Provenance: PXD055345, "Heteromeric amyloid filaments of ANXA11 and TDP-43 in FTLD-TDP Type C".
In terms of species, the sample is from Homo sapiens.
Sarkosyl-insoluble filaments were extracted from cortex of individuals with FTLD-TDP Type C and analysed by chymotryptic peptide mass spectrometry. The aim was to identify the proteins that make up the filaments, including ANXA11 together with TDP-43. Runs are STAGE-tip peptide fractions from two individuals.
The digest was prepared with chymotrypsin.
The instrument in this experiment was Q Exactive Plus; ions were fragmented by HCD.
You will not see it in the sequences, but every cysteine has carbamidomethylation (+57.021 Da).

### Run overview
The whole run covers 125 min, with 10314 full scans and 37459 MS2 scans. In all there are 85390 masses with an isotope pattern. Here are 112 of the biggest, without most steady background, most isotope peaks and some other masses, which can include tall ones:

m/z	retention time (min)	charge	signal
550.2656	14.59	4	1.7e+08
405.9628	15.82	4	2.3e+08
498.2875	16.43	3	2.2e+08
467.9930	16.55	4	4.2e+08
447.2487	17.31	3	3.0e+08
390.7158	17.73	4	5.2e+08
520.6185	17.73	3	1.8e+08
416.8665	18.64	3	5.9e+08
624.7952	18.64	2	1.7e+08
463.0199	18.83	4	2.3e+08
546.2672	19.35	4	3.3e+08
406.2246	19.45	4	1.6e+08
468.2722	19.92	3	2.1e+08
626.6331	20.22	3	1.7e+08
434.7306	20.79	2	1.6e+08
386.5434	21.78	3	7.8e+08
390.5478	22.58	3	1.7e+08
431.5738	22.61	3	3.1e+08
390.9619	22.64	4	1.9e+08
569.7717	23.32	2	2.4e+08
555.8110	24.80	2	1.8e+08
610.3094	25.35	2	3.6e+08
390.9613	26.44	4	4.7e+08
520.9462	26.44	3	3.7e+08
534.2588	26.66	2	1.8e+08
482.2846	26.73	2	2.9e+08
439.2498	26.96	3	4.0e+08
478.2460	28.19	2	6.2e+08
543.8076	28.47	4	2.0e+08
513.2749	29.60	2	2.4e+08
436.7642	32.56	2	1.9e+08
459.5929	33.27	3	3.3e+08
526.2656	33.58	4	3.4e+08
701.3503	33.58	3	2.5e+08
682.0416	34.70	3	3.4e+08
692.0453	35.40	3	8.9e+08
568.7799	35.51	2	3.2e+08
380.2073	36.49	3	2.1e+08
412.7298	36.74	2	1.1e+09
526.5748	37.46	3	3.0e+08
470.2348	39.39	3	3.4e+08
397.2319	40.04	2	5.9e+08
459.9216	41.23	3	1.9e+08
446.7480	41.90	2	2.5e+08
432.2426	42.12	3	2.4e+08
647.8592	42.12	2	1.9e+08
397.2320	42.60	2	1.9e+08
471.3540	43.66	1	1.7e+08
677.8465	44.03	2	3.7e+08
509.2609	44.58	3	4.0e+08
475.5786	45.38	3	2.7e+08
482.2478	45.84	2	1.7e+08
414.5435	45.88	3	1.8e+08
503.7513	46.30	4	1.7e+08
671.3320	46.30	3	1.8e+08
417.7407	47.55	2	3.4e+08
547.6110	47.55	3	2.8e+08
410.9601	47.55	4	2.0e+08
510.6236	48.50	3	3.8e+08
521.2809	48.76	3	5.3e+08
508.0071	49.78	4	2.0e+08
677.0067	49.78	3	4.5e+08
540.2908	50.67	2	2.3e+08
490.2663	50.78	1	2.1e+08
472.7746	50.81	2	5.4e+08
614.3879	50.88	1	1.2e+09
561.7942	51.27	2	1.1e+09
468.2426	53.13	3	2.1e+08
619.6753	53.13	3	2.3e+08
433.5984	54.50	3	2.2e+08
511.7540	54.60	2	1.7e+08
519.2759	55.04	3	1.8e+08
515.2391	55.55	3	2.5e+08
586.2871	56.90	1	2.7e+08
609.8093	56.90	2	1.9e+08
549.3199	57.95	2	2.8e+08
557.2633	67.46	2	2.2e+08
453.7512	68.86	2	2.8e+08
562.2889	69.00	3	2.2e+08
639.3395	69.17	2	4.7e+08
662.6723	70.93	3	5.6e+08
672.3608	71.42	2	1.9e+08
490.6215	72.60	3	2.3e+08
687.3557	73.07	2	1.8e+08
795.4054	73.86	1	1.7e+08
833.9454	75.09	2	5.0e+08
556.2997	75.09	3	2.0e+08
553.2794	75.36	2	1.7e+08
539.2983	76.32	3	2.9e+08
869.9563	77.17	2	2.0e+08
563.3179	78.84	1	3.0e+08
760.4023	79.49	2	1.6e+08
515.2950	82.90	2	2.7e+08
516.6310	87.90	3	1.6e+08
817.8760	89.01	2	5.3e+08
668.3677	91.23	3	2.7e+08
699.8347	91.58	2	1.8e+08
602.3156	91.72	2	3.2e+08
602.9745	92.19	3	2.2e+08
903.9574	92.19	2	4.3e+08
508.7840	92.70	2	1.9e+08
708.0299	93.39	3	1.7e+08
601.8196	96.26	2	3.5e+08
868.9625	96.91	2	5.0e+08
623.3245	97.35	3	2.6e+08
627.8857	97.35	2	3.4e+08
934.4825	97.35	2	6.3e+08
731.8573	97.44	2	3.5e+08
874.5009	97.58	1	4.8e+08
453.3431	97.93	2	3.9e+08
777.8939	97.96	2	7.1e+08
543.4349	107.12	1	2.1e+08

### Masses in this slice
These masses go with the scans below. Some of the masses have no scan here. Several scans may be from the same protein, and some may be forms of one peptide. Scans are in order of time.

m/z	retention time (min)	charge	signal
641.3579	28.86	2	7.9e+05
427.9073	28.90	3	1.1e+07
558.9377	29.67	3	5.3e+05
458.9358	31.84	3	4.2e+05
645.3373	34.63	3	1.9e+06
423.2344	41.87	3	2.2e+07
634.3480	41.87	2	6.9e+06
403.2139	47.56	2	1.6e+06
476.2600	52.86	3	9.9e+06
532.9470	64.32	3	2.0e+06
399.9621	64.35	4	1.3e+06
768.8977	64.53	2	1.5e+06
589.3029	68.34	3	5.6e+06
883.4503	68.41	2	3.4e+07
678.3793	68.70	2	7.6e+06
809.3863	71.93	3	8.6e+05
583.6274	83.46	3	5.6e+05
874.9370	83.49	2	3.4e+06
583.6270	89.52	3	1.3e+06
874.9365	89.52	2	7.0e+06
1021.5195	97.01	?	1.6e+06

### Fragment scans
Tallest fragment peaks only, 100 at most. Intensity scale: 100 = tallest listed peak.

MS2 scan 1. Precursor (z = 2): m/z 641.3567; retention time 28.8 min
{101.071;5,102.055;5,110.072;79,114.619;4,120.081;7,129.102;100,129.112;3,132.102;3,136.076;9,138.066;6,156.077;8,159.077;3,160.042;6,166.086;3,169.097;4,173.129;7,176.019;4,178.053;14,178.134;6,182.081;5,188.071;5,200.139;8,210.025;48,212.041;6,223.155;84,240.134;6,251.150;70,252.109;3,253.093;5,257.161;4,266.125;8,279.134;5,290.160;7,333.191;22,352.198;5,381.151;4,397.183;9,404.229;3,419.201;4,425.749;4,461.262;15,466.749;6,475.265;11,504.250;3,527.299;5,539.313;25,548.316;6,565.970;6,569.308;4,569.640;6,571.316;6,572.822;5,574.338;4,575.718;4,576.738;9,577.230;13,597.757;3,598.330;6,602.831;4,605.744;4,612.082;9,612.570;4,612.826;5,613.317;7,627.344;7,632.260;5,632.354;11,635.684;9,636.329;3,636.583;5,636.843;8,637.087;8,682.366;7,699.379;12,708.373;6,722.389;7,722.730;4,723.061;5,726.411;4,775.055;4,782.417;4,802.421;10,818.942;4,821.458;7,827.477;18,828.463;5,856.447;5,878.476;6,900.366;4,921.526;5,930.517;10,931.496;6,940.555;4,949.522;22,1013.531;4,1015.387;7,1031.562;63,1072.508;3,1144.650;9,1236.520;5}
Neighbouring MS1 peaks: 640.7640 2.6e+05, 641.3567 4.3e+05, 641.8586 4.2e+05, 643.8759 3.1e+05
Fragment assignments: imm(H) = 110.072; internal AK = 200.139; a2 = 223.155; b2 = 251.150; internal GAK = 257.161; y2 = 333.191; b3 = 352.198; y3 = 404.229; b10-NH3²⁺ = 466.749; b10²⁺ = 475.265; b11²⁺ = 539.313; y11²⁺ = 572.822; y5 = 574.338; precursor-H2O²⁺ = 632.354; b7 = 708.373; y8 = 802.421; b8 = 821.458; b9 = 878.476; a10 = 921.526; y9 = 930.517; b10 = 949.522; y10 = 1031.562; y11 = 1144.650
Best match: HITKGGNIGAKW (99%)
From: Peroxisomal multifunctional enzyme type 2 (HSD17B4, P51659)

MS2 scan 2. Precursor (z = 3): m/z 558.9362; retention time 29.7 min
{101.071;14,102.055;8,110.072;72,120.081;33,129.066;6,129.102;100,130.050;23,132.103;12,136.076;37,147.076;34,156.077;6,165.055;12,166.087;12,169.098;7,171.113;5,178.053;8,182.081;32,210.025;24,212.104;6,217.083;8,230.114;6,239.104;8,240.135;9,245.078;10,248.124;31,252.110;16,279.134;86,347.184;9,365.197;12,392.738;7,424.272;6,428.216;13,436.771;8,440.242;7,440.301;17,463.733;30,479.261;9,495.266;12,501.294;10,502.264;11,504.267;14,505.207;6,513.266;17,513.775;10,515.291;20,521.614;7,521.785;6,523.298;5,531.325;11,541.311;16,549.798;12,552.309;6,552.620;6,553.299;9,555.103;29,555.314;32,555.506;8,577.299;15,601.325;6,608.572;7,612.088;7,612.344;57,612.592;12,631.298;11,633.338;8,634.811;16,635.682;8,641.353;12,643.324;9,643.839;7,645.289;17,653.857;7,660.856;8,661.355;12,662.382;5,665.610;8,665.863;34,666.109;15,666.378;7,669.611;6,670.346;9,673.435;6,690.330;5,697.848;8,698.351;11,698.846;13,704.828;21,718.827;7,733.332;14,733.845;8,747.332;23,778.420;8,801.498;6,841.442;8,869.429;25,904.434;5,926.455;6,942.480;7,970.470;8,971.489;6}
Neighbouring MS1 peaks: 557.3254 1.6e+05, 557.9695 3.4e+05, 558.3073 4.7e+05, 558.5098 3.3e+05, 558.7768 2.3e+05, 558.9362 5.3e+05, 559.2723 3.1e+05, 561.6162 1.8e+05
Fragment assignments: imm(Q) = 101.071; imm(H) = 110.072; imm(Y) = 136.076; y1 = 182.081; b2 = 252.110; y2 = 279.134; b3-H2O = 347.184; b3 = 365.197; b8²⁺ = 428.216; b9²⁺ = 463.733; b10-H2O²⁺ = 504.267; b10²⁺ = 513.266; b11²⁺ = 577.299; b12²⁺ = 634.811; b6 = 670.346; b13-NH3²⁺ = 690.330; b13²⁺ = 698.846; b9 = 926.455
Best match: HNLPAHQGAVQDQPY (99%)
From: Lipopolysaccharide-responsive and beige-like anchor protein (LRBA, P50851)

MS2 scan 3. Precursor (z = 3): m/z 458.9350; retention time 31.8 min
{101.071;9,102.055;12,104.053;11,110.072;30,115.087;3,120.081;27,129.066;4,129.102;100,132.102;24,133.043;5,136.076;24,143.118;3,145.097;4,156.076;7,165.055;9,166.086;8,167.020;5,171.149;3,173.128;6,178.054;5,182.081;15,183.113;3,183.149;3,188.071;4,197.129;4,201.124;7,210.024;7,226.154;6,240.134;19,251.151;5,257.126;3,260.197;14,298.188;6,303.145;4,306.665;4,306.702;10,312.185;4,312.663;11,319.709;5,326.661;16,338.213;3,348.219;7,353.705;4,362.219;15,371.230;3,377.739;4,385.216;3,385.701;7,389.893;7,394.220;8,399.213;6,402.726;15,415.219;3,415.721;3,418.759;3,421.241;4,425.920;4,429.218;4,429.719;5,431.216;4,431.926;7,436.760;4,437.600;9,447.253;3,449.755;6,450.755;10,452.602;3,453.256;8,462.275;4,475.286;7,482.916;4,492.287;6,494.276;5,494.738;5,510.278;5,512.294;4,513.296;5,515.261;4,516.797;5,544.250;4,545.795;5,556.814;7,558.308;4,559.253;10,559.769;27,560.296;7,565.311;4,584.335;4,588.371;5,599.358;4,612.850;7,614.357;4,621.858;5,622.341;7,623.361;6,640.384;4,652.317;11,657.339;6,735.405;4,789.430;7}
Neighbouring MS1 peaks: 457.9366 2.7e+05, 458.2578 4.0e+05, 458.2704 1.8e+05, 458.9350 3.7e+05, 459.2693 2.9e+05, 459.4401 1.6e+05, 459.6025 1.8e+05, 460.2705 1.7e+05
Fragment assignments: imm(Q) = 101.071; imm(M) = 104.053; y1 = 132.102; b2-NH3 = 183.113; y2 = 260.197; b6-NH3²⁺ = 312.185; y3-NH3 = 371.230; b7-H2O²⁺ = 385.216; b7-NH3²⁺ = 385.701; b7²⁺ = 394.220; precursor-CH4SO³⁺ = 437.600; b8²⁺ = 450.755; precursor-NH3³⁺ = 453.256; y4 = 475.286; b9²⁺ = 494.276; y9²⁺ = 510.278; b10²⁺ = 558.308; y5 = 588.371; b11²⁺ = 622.341; b6-NH3 = 623.361; b6 = 640.384; y6 = 735.405
Best match: KARGNIM[Oxidation]LSQKL (99%)
From: Peroxisomal multifunctional enzyme type 2 (HSD17B4, P51659)

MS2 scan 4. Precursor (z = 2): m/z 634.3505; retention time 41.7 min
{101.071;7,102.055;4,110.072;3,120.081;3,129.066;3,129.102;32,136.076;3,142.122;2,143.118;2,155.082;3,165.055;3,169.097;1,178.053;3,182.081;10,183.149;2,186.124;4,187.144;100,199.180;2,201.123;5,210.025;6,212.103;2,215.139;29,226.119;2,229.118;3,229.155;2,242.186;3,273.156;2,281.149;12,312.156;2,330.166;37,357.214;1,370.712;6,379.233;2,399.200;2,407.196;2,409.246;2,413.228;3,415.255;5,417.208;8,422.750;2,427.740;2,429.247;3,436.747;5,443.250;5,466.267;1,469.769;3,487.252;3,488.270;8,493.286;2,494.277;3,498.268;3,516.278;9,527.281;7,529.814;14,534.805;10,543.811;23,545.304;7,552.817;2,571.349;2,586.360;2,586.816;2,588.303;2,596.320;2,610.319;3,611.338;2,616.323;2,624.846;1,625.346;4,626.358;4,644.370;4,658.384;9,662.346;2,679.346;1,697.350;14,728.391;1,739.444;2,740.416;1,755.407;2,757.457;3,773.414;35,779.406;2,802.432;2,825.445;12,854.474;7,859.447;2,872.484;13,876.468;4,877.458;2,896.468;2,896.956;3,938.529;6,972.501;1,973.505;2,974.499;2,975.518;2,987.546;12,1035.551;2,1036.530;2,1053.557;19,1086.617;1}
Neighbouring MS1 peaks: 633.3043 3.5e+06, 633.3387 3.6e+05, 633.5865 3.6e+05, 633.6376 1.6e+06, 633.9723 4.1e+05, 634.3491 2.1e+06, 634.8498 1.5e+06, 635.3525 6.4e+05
Fragment assignments: imm(Y) = 136.076; y1 = 182.081; internal GK = 186.124; a2 = 187.144; internal ID-CO = 201.123; b2 = 215.139; internal ID = 229.118; internal LK = 242.186; internal KSG = 273.156; y2 = 281.149; b3-H2O = 312.156; b3 = 330.166; internal DLK = 357.214; y3 = 409.246; y8²⁺ = 413.228; a4 = 415.255; b4 = 443.250; y4 = 466.267; y9²⁺ = 469.769; b10²⁺ = 494.277; y10²⁺ = 527.281; b11-H2O²⁺ = 534.805; b11²⁺ = 543.811; b5 = 571.349; y6 = 610.319; precursor-H2O²⁺ = 625.346; y7-H2O = 679.346; y7 = 697.350; b8 = 802.432; y8 = 825.445; b9 = 859.447; y9 = 938.529; b10 = 987.546; y10-H2O = 1035.551; y10-NH3 = 1036.530; y10 = 1053.557; b11 = 1086.617
Best match: TIDLKSGSGKVY (99%)
From: Peroxisomal multifunctional enzyme type 2 (HSD17B4, P51659)

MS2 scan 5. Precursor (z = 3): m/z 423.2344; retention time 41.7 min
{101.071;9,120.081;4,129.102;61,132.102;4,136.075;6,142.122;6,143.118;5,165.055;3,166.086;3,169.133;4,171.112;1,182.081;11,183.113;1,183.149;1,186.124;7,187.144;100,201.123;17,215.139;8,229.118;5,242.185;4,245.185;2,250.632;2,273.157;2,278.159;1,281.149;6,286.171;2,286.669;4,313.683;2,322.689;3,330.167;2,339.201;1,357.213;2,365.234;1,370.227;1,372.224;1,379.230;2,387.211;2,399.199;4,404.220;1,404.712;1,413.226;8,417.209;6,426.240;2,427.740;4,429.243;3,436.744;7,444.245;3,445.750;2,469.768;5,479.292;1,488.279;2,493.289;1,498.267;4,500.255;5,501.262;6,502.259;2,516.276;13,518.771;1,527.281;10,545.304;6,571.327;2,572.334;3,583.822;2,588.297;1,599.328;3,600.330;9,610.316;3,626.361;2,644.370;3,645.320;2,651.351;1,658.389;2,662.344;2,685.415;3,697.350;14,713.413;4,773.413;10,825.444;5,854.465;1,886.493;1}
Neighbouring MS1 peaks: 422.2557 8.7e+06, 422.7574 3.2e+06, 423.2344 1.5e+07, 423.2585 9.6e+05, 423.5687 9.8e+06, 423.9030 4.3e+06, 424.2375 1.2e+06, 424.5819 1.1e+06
The same neutral mass as scan 4, in a different charge state and at about the same time. Shared peaks include that scan's y1, y2, y6, y7, y8, y8²⁺, y9²⁺ and y10²⁺.
Fragment assignments: imm(Y) = 136.075; y1 = 182.081; a2 = 187.144; b2 = 215.139; internal KSG = 273.157; y2 = 281.149; b3 = 330.167; internal DLK = 357.213; internal SGKV = 372.224; y8-H2O²⁺ = 404.220; y8-NH3²⁺ = 404.712; y8²⁺ = 413.226; internal DLKS = 444.245; y9²⁺ = 469.768; y10-NH3²⁺ = 518.771; y10²⁺ = 527.281; y11²⁺ = 583.822; y6 = 610.316; y7 = 697.350; y8 = 825.444
Best match: TIDLKSGSGKVY (99%)
From: Peroxisomal multifunctional enzyme type 2 (HSD17B4, P51659)

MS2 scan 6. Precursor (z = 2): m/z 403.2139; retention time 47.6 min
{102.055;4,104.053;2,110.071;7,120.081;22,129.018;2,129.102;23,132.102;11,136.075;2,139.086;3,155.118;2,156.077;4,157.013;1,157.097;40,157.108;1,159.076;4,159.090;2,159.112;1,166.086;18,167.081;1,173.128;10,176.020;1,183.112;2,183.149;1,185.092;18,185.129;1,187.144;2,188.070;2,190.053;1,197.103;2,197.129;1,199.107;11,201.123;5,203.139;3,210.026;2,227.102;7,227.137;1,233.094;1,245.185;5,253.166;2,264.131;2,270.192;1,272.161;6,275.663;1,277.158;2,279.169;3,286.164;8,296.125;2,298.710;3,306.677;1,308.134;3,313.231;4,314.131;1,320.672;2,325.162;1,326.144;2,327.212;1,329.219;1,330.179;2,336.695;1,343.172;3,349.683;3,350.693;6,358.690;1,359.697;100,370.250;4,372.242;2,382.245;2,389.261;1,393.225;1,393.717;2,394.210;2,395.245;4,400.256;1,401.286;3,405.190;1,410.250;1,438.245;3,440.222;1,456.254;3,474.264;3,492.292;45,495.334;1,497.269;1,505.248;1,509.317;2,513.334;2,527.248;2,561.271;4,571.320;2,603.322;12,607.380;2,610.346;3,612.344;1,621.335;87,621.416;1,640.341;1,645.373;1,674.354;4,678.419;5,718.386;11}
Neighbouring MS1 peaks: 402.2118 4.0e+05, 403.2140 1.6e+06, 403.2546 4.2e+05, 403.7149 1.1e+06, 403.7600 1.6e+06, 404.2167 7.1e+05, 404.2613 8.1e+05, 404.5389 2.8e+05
Fragment assignments: imm(E) = 102.055; imm(F) = 120.081; a2 = 157.097; y1 = 166.086; b2-H2O = 167.081; b2 = 185.092; internal PE-CO = 199.107; internal PE = 227.102; b5²⁺ = 264.131; internal RL = 270.192; y2 = 279.169; b3-H2O = 296.125; b3 = 314.131; b6²⁺ = 320.672; internal EGR-H2O = 325.162; internal GRL = 327.212; internal EGR = 343.172; y6-H2O²⁺ = 350.693; y6²⁺ = 359.697; precursor-H2O²⁺ = 394.210; internal PEGR = 440.222; internal EGRL = 456.254; y4 = 492.292; y5-H2O = 603.322; a6 = 612.344; y5 = 621.335; b6 = 640.341; y6 = 718.386
Best match: SPEGRLF (99%)
From: Proteasome subunit alpha type-5 (PSMA5, P28066)

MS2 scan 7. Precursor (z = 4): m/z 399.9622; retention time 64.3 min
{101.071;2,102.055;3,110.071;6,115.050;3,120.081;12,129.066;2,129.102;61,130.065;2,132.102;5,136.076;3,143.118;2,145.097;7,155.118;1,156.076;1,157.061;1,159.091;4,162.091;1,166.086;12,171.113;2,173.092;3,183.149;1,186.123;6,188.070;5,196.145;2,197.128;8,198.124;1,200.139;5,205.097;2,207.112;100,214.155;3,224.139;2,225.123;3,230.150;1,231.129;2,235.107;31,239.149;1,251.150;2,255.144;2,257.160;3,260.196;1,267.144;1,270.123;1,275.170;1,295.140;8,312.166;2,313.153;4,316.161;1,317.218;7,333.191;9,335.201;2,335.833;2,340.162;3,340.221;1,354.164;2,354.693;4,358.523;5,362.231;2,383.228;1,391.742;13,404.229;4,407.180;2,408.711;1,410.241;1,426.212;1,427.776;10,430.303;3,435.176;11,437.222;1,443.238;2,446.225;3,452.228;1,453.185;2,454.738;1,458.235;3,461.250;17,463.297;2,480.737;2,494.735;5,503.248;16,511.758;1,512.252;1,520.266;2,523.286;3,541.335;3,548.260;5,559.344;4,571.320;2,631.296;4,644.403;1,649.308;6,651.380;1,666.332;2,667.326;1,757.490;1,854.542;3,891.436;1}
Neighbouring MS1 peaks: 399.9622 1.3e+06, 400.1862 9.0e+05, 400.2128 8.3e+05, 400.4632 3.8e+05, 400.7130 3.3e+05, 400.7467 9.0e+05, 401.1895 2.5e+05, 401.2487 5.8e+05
Relative to scan 1, the neutral mass is about 315.12 Da heavier. Recurring here: that scan's y2 and y3. Moved by the same mass: scan 1's b3 to 667.326 (b5 here).
Fragment assignments: a1 = 102.055; imm(H) = 110.071; imm(W) = 159.091; y1 = 205.097; y4²⁺ = 231.129; y2-NH3 = 316.161; y2 = 333.191; y3 = 404.229; b3-H2O = 435.176; y4-H2O = 443.238; b8-H2O²⁺ = 446.225; b3 = 453.185; y4 = 461.250; b9-H2O²⁺ = 503.248; b9²⁺ = 512.252; b4-H2O = 548.260; b5-H2O = 649.308; b5 = 667.326
Best match: EWHITKGGNIGAKW (99%)
From: Peroxisomal multifunctional enzyme type 2 (HSD17B4, P51659)

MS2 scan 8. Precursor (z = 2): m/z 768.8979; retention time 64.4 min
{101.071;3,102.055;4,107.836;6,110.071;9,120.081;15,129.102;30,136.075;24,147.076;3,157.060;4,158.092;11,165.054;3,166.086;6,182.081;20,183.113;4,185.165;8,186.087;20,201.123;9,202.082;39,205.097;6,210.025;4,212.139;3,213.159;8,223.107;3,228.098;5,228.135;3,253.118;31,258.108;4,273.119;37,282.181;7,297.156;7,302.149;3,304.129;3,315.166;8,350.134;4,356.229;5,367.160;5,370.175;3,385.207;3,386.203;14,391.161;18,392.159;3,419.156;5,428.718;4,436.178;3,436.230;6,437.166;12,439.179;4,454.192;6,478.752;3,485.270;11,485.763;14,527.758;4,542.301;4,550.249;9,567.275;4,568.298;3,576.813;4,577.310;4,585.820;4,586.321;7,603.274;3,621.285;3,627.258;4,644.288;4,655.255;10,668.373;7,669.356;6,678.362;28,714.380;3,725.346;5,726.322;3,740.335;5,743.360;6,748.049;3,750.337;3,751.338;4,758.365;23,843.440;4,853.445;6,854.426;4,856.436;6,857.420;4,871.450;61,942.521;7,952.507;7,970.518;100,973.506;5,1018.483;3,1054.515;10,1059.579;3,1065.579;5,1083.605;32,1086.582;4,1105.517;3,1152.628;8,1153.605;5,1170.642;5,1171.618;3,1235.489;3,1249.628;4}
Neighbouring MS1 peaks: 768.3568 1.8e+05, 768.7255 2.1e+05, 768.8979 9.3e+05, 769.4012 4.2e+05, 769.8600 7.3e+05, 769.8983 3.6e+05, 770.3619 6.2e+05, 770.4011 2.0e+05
Fragment assignments: imm(Q) = 101.071; imm(E) = 102.055; imm(Y) = 136.075; internal NA-CO = 158.092; y1 = 182.081; internal IS-H2O = 183.113; internal IV-CO = 185.165; internal NA = 186.087; internal IS = 201.123; internal SN = 202.082; internal IV = 213.159; internal VQ = 228.135; y2 = 253.118; internal QE = 258.108; internal SNA = 273.119; internal ISN-H2O = 297.156; internal ISN = 315.166; y3-NH3 = 350.134; b3 = 356.229; y3 = 367.160; internal GDIV = 385.207; internal ISNA = 386.203; y4-H2O = 436.178; b8²⁺ = 436.230; y4-NH3 = 437.166; y4 = 454.192; b4 = 485.270; b9²⁺ = 485.763; b10²⁺ = 542.301; y5-NH3 = 550.249; y5 = 567.275; b11-H2O²⁺ = 576.813; b11-NH3²⁺ = 577.310; b11²⁺ = 585.820; b5 = 586.321; b13-H2O²⁺ = 669.356; b13²⁺ = 678.362; b7 = 758.365; b8-H2O = 853.445; b8-NH3 = 854.426; b8 = 871.450; a9 = 942.521; b9-H2O = 952.507; b9 = 970.518; b10 = 1083.605; b11-H2O = 1152.628; b11-NH3 = 1153.605; b11 = 1170.642
Best match: KVQETGDIVISNAY (99%)
From: Peroxisomal multifunctional enzyme type 2 (HSD17B4, P51659)

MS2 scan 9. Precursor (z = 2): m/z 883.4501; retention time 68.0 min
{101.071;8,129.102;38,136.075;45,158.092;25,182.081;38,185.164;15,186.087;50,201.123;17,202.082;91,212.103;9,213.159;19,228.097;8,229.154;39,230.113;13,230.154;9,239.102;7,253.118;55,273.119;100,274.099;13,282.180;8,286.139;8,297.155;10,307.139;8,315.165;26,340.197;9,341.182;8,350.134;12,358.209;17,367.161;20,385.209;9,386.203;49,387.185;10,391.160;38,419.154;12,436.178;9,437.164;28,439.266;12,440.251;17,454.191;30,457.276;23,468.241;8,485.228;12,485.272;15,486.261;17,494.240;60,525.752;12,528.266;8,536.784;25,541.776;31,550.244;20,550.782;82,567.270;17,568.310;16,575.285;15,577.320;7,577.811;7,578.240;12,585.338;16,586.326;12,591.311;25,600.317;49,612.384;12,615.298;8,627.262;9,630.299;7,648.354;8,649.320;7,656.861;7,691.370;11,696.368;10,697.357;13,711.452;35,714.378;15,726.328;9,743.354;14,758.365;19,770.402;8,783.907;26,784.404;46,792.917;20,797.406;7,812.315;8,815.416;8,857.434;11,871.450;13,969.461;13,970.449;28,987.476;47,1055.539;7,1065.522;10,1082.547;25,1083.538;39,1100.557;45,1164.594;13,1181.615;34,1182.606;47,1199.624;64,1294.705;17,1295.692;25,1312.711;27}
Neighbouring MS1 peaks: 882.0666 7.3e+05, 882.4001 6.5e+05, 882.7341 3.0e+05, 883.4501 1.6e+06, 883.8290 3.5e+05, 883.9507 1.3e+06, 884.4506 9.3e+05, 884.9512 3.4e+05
Relative to scan 8, this peptide measures about 229.10 Da heavier. Recurring here: that scan's y1, y2, y3 and y4. Moved by the same mass, divided by the ion's charge: that scan's b3 to 585.338 (b5 here), b4 to 714.378 (b6 here), b7 to 987.476 (b9 here), b8 to 1100.557 (b10 here), b8²⁺ to 550.782 (b10²⁺ here).
Fragment assignments: a1 = 101.071; imm(Y) = 136.075; internal NA-CO = 158.092; y1 = 182.081; internal IV-CO = 185.164; internal NA = 186.087; internal IS = 201.123; internal SN = 202.082; b2-H2O = 212.103; internal IV = 213.159; b2 = 230.113; y2 = 253.118; internal SNA = 273.119; internal GDI = 286.139; internal ISN-H2O = 297.155; internal ISN = 315.165; b3-H2O = 340.197; b3-NH3 = 341.182; y3-NH3 = 350.134; b3 = 358.209; y3 = 367.161; internal GDIV = 385.209; internal ISNA = 386.203; internal TGDI = 387.185; y4-H2O = 436.178; y4-NH3 = 437.164; b4-H2O = 439.266; b4-NH3 = 440.251; y4 = 454.191; b4 = 457.276; internal KVQE = 485.272; b9²⁺ = 494.240; b10-H2O²⁺ = 541.776; b10²⁺ = 550.782; b5-NH3 = 568.310; b5 = 585.338; b11-H2O²⁺ = 591.311; b11²⁺ = 600.317; y6-NH3 = 649.320; b12²⁺ = 656.861; b13-H2O²⁺ = 691.370; b6-H2O = 696.368; b6-NH3 = 697.357; b6 = 714.378; b15-H2O²⁺ = 783.907; b15-NH3²⁺ = 784.404; b15²⁺ = 792.917; b9-H2O = 969.461; b9-NH3 = 970.449; b9 = 987.476; b10-H2O = 1082.547; b10-NH3 = 1083.538; b10 = 1100.557; b11-H2O = 1181.615; b11-NH3 = 1182.606; b11 = 1199.624; b12-H2O = 1294.705; b12-NH3 = 1295.692; b12 = 1312.711
Best match: QTKVQETGDIVISNAY (99%)
From: Peroxisomal multifunctional enzyme type 2 (HSD17B4, P51659)

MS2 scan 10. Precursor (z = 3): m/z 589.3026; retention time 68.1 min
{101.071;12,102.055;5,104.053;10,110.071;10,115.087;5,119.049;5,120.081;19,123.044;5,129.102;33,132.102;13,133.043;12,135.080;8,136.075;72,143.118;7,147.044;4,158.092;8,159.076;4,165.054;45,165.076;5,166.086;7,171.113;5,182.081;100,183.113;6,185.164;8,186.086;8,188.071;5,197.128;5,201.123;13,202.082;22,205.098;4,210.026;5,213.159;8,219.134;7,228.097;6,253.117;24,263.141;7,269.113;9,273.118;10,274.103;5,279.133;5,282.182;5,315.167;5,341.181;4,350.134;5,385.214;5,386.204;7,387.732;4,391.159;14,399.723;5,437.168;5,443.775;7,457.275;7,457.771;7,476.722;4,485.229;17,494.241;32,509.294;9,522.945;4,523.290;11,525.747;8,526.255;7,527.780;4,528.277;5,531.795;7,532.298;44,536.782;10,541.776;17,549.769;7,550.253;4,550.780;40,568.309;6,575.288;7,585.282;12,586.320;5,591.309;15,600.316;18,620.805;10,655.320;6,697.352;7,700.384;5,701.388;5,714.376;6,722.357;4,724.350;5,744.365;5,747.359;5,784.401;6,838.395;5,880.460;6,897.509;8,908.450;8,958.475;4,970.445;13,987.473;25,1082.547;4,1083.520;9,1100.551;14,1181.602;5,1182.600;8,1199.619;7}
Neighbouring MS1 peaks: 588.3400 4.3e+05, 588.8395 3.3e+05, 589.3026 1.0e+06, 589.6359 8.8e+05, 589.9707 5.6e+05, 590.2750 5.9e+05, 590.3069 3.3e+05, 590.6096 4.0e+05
Same neutral mass as scan 9, in a different charge state and at about the same time. The peaks in common include scan 9's b9, b9²⁺, b10, b10²⁺, b11, b11²⁺, y1 and y2.
Fragment assignments: a1 = 101.071; imm(E) = 102.055; imm(Y) = 136.075; internal NA-CO = 158.092; internal TG = 159.076; y1 = 182.081; internal IS-H2O = 183.113; internal IV-CO = 185.164; internal NA = 186.086; internal IS = 201.123; internal SN = 202.082; internal IV = 213.159; y2 = 253.117; internal SNA = 273.118; internal TGD = 274.103; internal ISN = 315.167; b3-NH3 = 341.181; y3-NH3 = 350.134; internal ISNA = 386.204; y4-NH3 = 437.168; b4 = 457.275; b9-H2O²⁺ = 485.229; b9²⁺ = 494.241; b10-H2O²⁺ = 541.776; y5-NH3 = 550.253; b10²⁺ = 550.780; b5-NH3 = 568.309; b11-H2O²⁺ = 591.309; b11²⁺ = 600.316; b6-NH3 = 697.352; b6 = 714.376; b15-NH3²⁺ = 784.401; b9-NH3 = 970.445; b9 = 987.473; b10-H2O = 1082.547; b10-NH3 = 1083.520; b10 = 1100.551; b11-H2O = 1181.602; b11-NH3 = 1182.600; b11 = 1199.619
Best match: QTKVQETGDIVISNAY (99%)
From: Peroxisomal multifunctional enzyme type 2 (HSD17B4, P51659)

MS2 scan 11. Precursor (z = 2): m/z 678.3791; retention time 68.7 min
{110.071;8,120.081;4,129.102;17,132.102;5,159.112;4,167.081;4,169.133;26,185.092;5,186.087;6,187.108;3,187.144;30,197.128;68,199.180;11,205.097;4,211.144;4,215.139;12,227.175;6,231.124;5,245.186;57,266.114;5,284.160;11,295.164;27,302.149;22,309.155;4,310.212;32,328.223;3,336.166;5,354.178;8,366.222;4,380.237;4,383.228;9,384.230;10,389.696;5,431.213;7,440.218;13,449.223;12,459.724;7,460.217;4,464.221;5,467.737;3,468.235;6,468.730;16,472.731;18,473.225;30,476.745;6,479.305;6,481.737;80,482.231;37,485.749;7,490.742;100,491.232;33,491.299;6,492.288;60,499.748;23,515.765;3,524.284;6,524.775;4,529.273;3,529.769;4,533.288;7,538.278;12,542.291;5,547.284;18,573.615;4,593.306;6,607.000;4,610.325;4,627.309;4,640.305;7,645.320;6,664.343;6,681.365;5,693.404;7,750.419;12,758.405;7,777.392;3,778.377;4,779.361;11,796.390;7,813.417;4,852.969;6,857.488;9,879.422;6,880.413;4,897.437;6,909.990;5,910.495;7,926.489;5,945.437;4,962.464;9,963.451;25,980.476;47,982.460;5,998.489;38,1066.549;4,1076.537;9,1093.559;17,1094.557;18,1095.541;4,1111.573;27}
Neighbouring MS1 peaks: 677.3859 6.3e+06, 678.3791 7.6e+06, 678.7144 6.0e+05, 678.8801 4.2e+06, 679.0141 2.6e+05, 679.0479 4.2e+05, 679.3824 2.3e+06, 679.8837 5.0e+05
Fragment assignments: y1 = 132.102; b2 = 186.087; y2-H2O = 227.175; y2 = 245.186; b3-NH3 = 266.114; internal TII-H2O = 310.212; internal TII = 328.223; b4-H2O = 336.166; b4 = 354.178; b9-H2O²⁺ = 389.696; internal DTTI = 431.213; b10-H2O²⁺ = 440.218; b10²⁺ = 449.223; b11-H2O²⁺ = 490.742; b11-NH3²⁺ = 491.232; b11²⁺ = 499.748; b12-H2O²⁺ = 547.284; b7-NH3 = 593.306; b7 = 610.325; b8-NH3 = 664.343; b8 = 681.365; b9-H2O = 778.377; b9-NH3 = 779.361; b9 = 796.390; b10-H2O = 879.422; b10-NH3 = 880.413; b10 = 897.437; b11-H2O = 980.476; b11 = 998.489; b12-H2O = 1093.559; b12-NH3 = 1094.557; b12 = 1111.573
Best match: QGPAKGAADTTIIL (99%)
From: Peroxisomal multifunctional enzyme type 2 (HSD17B4, P51659)

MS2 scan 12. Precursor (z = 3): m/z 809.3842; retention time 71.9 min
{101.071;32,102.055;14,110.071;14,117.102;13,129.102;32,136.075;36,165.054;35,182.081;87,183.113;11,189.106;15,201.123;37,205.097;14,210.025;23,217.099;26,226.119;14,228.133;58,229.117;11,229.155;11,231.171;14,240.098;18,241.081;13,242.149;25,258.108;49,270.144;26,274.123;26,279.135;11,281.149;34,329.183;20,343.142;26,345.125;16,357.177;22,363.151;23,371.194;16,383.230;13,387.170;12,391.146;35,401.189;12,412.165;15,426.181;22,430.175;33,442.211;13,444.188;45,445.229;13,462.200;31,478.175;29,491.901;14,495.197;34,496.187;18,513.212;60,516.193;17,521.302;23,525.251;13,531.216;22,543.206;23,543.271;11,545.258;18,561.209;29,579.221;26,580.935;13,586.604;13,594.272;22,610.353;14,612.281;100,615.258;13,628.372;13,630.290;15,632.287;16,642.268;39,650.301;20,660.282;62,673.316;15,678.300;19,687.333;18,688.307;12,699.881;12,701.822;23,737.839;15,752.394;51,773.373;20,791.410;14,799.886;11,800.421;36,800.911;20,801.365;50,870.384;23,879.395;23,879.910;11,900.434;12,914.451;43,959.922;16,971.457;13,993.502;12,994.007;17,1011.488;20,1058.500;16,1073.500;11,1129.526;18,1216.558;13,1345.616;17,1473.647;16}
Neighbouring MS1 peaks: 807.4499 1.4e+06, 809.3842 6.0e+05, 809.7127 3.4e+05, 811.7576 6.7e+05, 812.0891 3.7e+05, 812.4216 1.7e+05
Fragment assignments: imm(Q) = 101.071; imm(E) = 102.055; imm(Y) = 136.075; y1 = 182.081; b2 = 228.133; internal EGA-H2O = 240.098; internal AIG = 242.149; internal EGA = 258.108; y2 = 281.149; internal SLQ = 329.183; internal QEV = 357.177; internal LQE = 371.194; b7²⁺ = 401.189; b13²⁺ = 673.316; b14²⁺ = 701.822; a7 = 773.373; b7 = 801.365; b18-H2O²⁺ = 879.395; b8 = 914.451; b9 = 971.457; b10 = 1058.500; b21²⁺ = 1073.500; b11 = 1129.526; b12 = 1216.558; b13 = 1345.616
Best match: VQCDARAIGSASEGAQSSLQEVY (90%)
From: Proteasome subunit alpha type-5 (PSMA5, P28066)

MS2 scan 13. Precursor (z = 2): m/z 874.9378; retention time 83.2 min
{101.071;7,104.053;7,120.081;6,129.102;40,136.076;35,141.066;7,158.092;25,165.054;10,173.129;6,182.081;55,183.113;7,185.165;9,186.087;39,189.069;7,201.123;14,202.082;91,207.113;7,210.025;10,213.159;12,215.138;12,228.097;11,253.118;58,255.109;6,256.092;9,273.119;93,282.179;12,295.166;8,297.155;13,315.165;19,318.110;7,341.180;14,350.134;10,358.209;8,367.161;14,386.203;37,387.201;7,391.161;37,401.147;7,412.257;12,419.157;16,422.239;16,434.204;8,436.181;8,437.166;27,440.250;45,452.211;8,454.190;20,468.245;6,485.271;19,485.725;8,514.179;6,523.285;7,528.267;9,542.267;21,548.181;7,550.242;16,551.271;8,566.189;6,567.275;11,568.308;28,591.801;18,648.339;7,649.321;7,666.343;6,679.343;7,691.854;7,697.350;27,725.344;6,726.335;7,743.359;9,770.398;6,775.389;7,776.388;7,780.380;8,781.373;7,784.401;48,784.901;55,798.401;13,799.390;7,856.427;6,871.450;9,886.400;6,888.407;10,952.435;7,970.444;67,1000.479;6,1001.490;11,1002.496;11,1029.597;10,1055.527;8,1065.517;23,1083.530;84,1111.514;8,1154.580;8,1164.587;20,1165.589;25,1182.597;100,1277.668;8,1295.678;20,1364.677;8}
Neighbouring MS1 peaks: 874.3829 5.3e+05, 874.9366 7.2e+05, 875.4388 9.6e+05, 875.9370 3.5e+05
Relative to scan 9, this peptide measures about 17.02 Da lighter. Recurring here: that scan's y1, y2, y3 and y4. Shifted by that mass: that scan's b3 to 341.180, b4 to 440.250, b5 to 568.308, b6 to 697.350, b9 to 970.444.
Fragment assignments: imm(Q) = 101.071; imm(Y) = 136.076; internal NA-CO = 158.092; internal IS-CO = 173.129; y1 = 182.081; internal IS-H2O = 183.113; internal IV-CO = 185.165; internal NA = 186.087; internal IS = 201.123; internal SN = 202.082; internal IV = 213.159; y2 = 253.118; internal SNA-H2O = 255.109; internal SNA = 273.119; internal ISN-H2O = 297.155; internal ISN = 315.165; b3 = 341.180; y3-NH3 = 350.134; y3 = 367.161; internal ISNA = 386.203; a4 = 412.257; b4-H2O = 422.239; y4-H2O = 436.181; y4-NH3 = 437.166; b4 = 440.250; y4 = 454.190; internal KVQE = 485.271; b9²⁺ = 485.725; b10²⁺ = 542.267; y5-NH3 = 550.242; y5 = 567.275; b5 = 568.308; b11²⁺ = 591.801; b12²⁺ = 648.339; y6-NH3 = 649.321; y6 = 666.343; b6-H2O = 679.343; b13²⁺ = 691.854; b6 = 697.350; a7 = 770.398; b15-H2O²⁺ = 775.389; b7-H2O = 780.380; b7-NH3 = 781.373; b15²⁺ = 784.401; b15²⁺ M+1 = 784.901; b7 = 798.401; b9-H2O = 952.435; b9 = 970.444; a10 = 1055.527; b10-H2O = 1065.517; b10 = 1083.530; b11-H2O = 1164.587; b11-H2O M+1 = 1165.589; b11 = 1182.597; b12-H2O = 1277.668; b12 = 1295.678
Best match: [Gln->pyro-Glu]-QTKVQETGDIVISNAY (99%)
From: Peroxisomal multifunctional enzyme type 2 (HSD17B4, P51659)

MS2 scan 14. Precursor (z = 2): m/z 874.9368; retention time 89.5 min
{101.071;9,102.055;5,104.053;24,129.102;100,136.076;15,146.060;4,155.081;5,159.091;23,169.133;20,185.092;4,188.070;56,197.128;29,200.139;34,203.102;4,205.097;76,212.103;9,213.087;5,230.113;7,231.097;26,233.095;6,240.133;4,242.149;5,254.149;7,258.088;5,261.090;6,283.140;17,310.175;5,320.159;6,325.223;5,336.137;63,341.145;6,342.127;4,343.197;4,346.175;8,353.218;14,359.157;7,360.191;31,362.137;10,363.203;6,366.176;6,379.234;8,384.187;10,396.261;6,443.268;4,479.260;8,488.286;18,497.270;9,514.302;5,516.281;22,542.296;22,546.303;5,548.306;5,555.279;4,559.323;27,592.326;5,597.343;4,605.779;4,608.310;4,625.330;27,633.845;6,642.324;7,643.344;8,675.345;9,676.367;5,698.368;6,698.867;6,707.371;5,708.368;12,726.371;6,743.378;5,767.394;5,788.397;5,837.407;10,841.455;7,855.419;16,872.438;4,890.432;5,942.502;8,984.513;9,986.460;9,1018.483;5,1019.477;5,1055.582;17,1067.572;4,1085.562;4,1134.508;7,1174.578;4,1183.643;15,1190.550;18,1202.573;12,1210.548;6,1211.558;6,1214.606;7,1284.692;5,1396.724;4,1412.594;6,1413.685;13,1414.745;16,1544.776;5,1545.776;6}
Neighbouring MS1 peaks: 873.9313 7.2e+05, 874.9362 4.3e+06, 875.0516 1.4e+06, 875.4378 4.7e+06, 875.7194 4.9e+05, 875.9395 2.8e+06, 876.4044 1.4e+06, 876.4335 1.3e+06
Fragment assignments: imm(Q) = 101.071; imm(E) = 102.055; imm(M) = 104.053; imm(Y) = 136.076; imm(W) = 159.091; b2 = 200.139; y1 = 205.097; internal PGQ = 283.140; internal KPV = 325.223; y2 = 336.137; internal QTE-H2O = 341.145; internal QTL = 343.197; internal QTE = 359.157; internal PVY = 360.191; internal TEM = 362.137; b4-NH3 = 379.234; internal PGQT = 384.187; b4 = 396.261; internal KPVY = 488.286; internal PGQTL = 497.270; b5-NH3 = 542.296; b5 = 559.323; b11²⁺ = 592.326; internal PGQTLQ = 625.330; b12-H2O²⁺ = 633.845; internal PVYPGQ = 642.324; b13-H2O²⁺ = 698.368; b13-H2O²⁺ M+1 = 698.867; b13²⁺ = 707.371; b8 = 841.455; b9 = 942.502; b10 = 1055.582; b11 = 1183.643; y10 = 1190.550; b12 = 1284.692; b14 = 1544.776; b14 M+1 = 1545.776
Best match: AKPVYPGQTLQTEMW (98%)
From: Peroxisomal multifunctional enzyme type 2 (HSD17B4, P51659)

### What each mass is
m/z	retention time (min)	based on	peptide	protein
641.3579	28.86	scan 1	HITKGGNIGAKW	HSD17B4
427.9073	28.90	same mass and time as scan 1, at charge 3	HITKGGNIGAKW	HSD17B4
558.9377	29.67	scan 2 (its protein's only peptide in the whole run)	HNLPAHQGAVQDQPY	LRBA (rests on one peptide)
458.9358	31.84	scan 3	KARGNIM[Oxidation]LSQKL	HSD17B4
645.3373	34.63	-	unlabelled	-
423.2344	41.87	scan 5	TIDLKSGSGKVY	HSD17B4
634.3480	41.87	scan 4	TIDLKSGSGKVY	HSD17B4
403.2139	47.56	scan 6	SPEGRLF	PSMA5
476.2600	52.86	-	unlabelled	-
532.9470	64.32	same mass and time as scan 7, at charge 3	EWHITKGGNIGAKW	HSD17B4
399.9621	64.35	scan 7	EWHITKGGNIGAKW	HSD17B4
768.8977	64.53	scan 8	KVQETGDIVISNAY	HSD17B4
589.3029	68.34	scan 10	QTKVQETGDIVISNAY	HSD17B4
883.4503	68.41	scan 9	QTKVQETGDIVISNAY	HSD17B4
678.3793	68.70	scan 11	QGPAKGAADTTIIL	HSD17B4
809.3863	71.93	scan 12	VQCDARAIGSASEGAQSSLQEVY	PSMA5
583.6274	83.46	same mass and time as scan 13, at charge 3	[Gln->pyro-Glu]-QTKVQETGDIVISNAY	HSD17B4
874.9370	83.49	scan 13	[Gln->pyro-Glu]-QTKVQETGDIVISNAY	HSD17B4
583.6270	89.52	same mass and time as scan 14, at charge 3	AKPVYPGQTLQTEMW	HSD17B4
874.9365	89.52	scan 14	AKPVYPGQTLQTEMW	HSD17B4
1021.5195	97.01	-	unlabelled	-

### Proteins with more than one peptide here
- Scans 1, 3, 4, 5, 7, 8, 9, 10, 11, 13 and 14: 8 peptides of Peroxisomal multifunctional enzyme type 2 (HSD17B4, P51659). These scans cover residues 564-578, 587-602, 651-690 and 715-726 of its 736 residues.
- Scans 6 and 12: 2 peptides of Proteasome subunit alpha type-5 (PSMA5, P28066). These scans cover residues 16-22 and 163-185 of its 241 residues.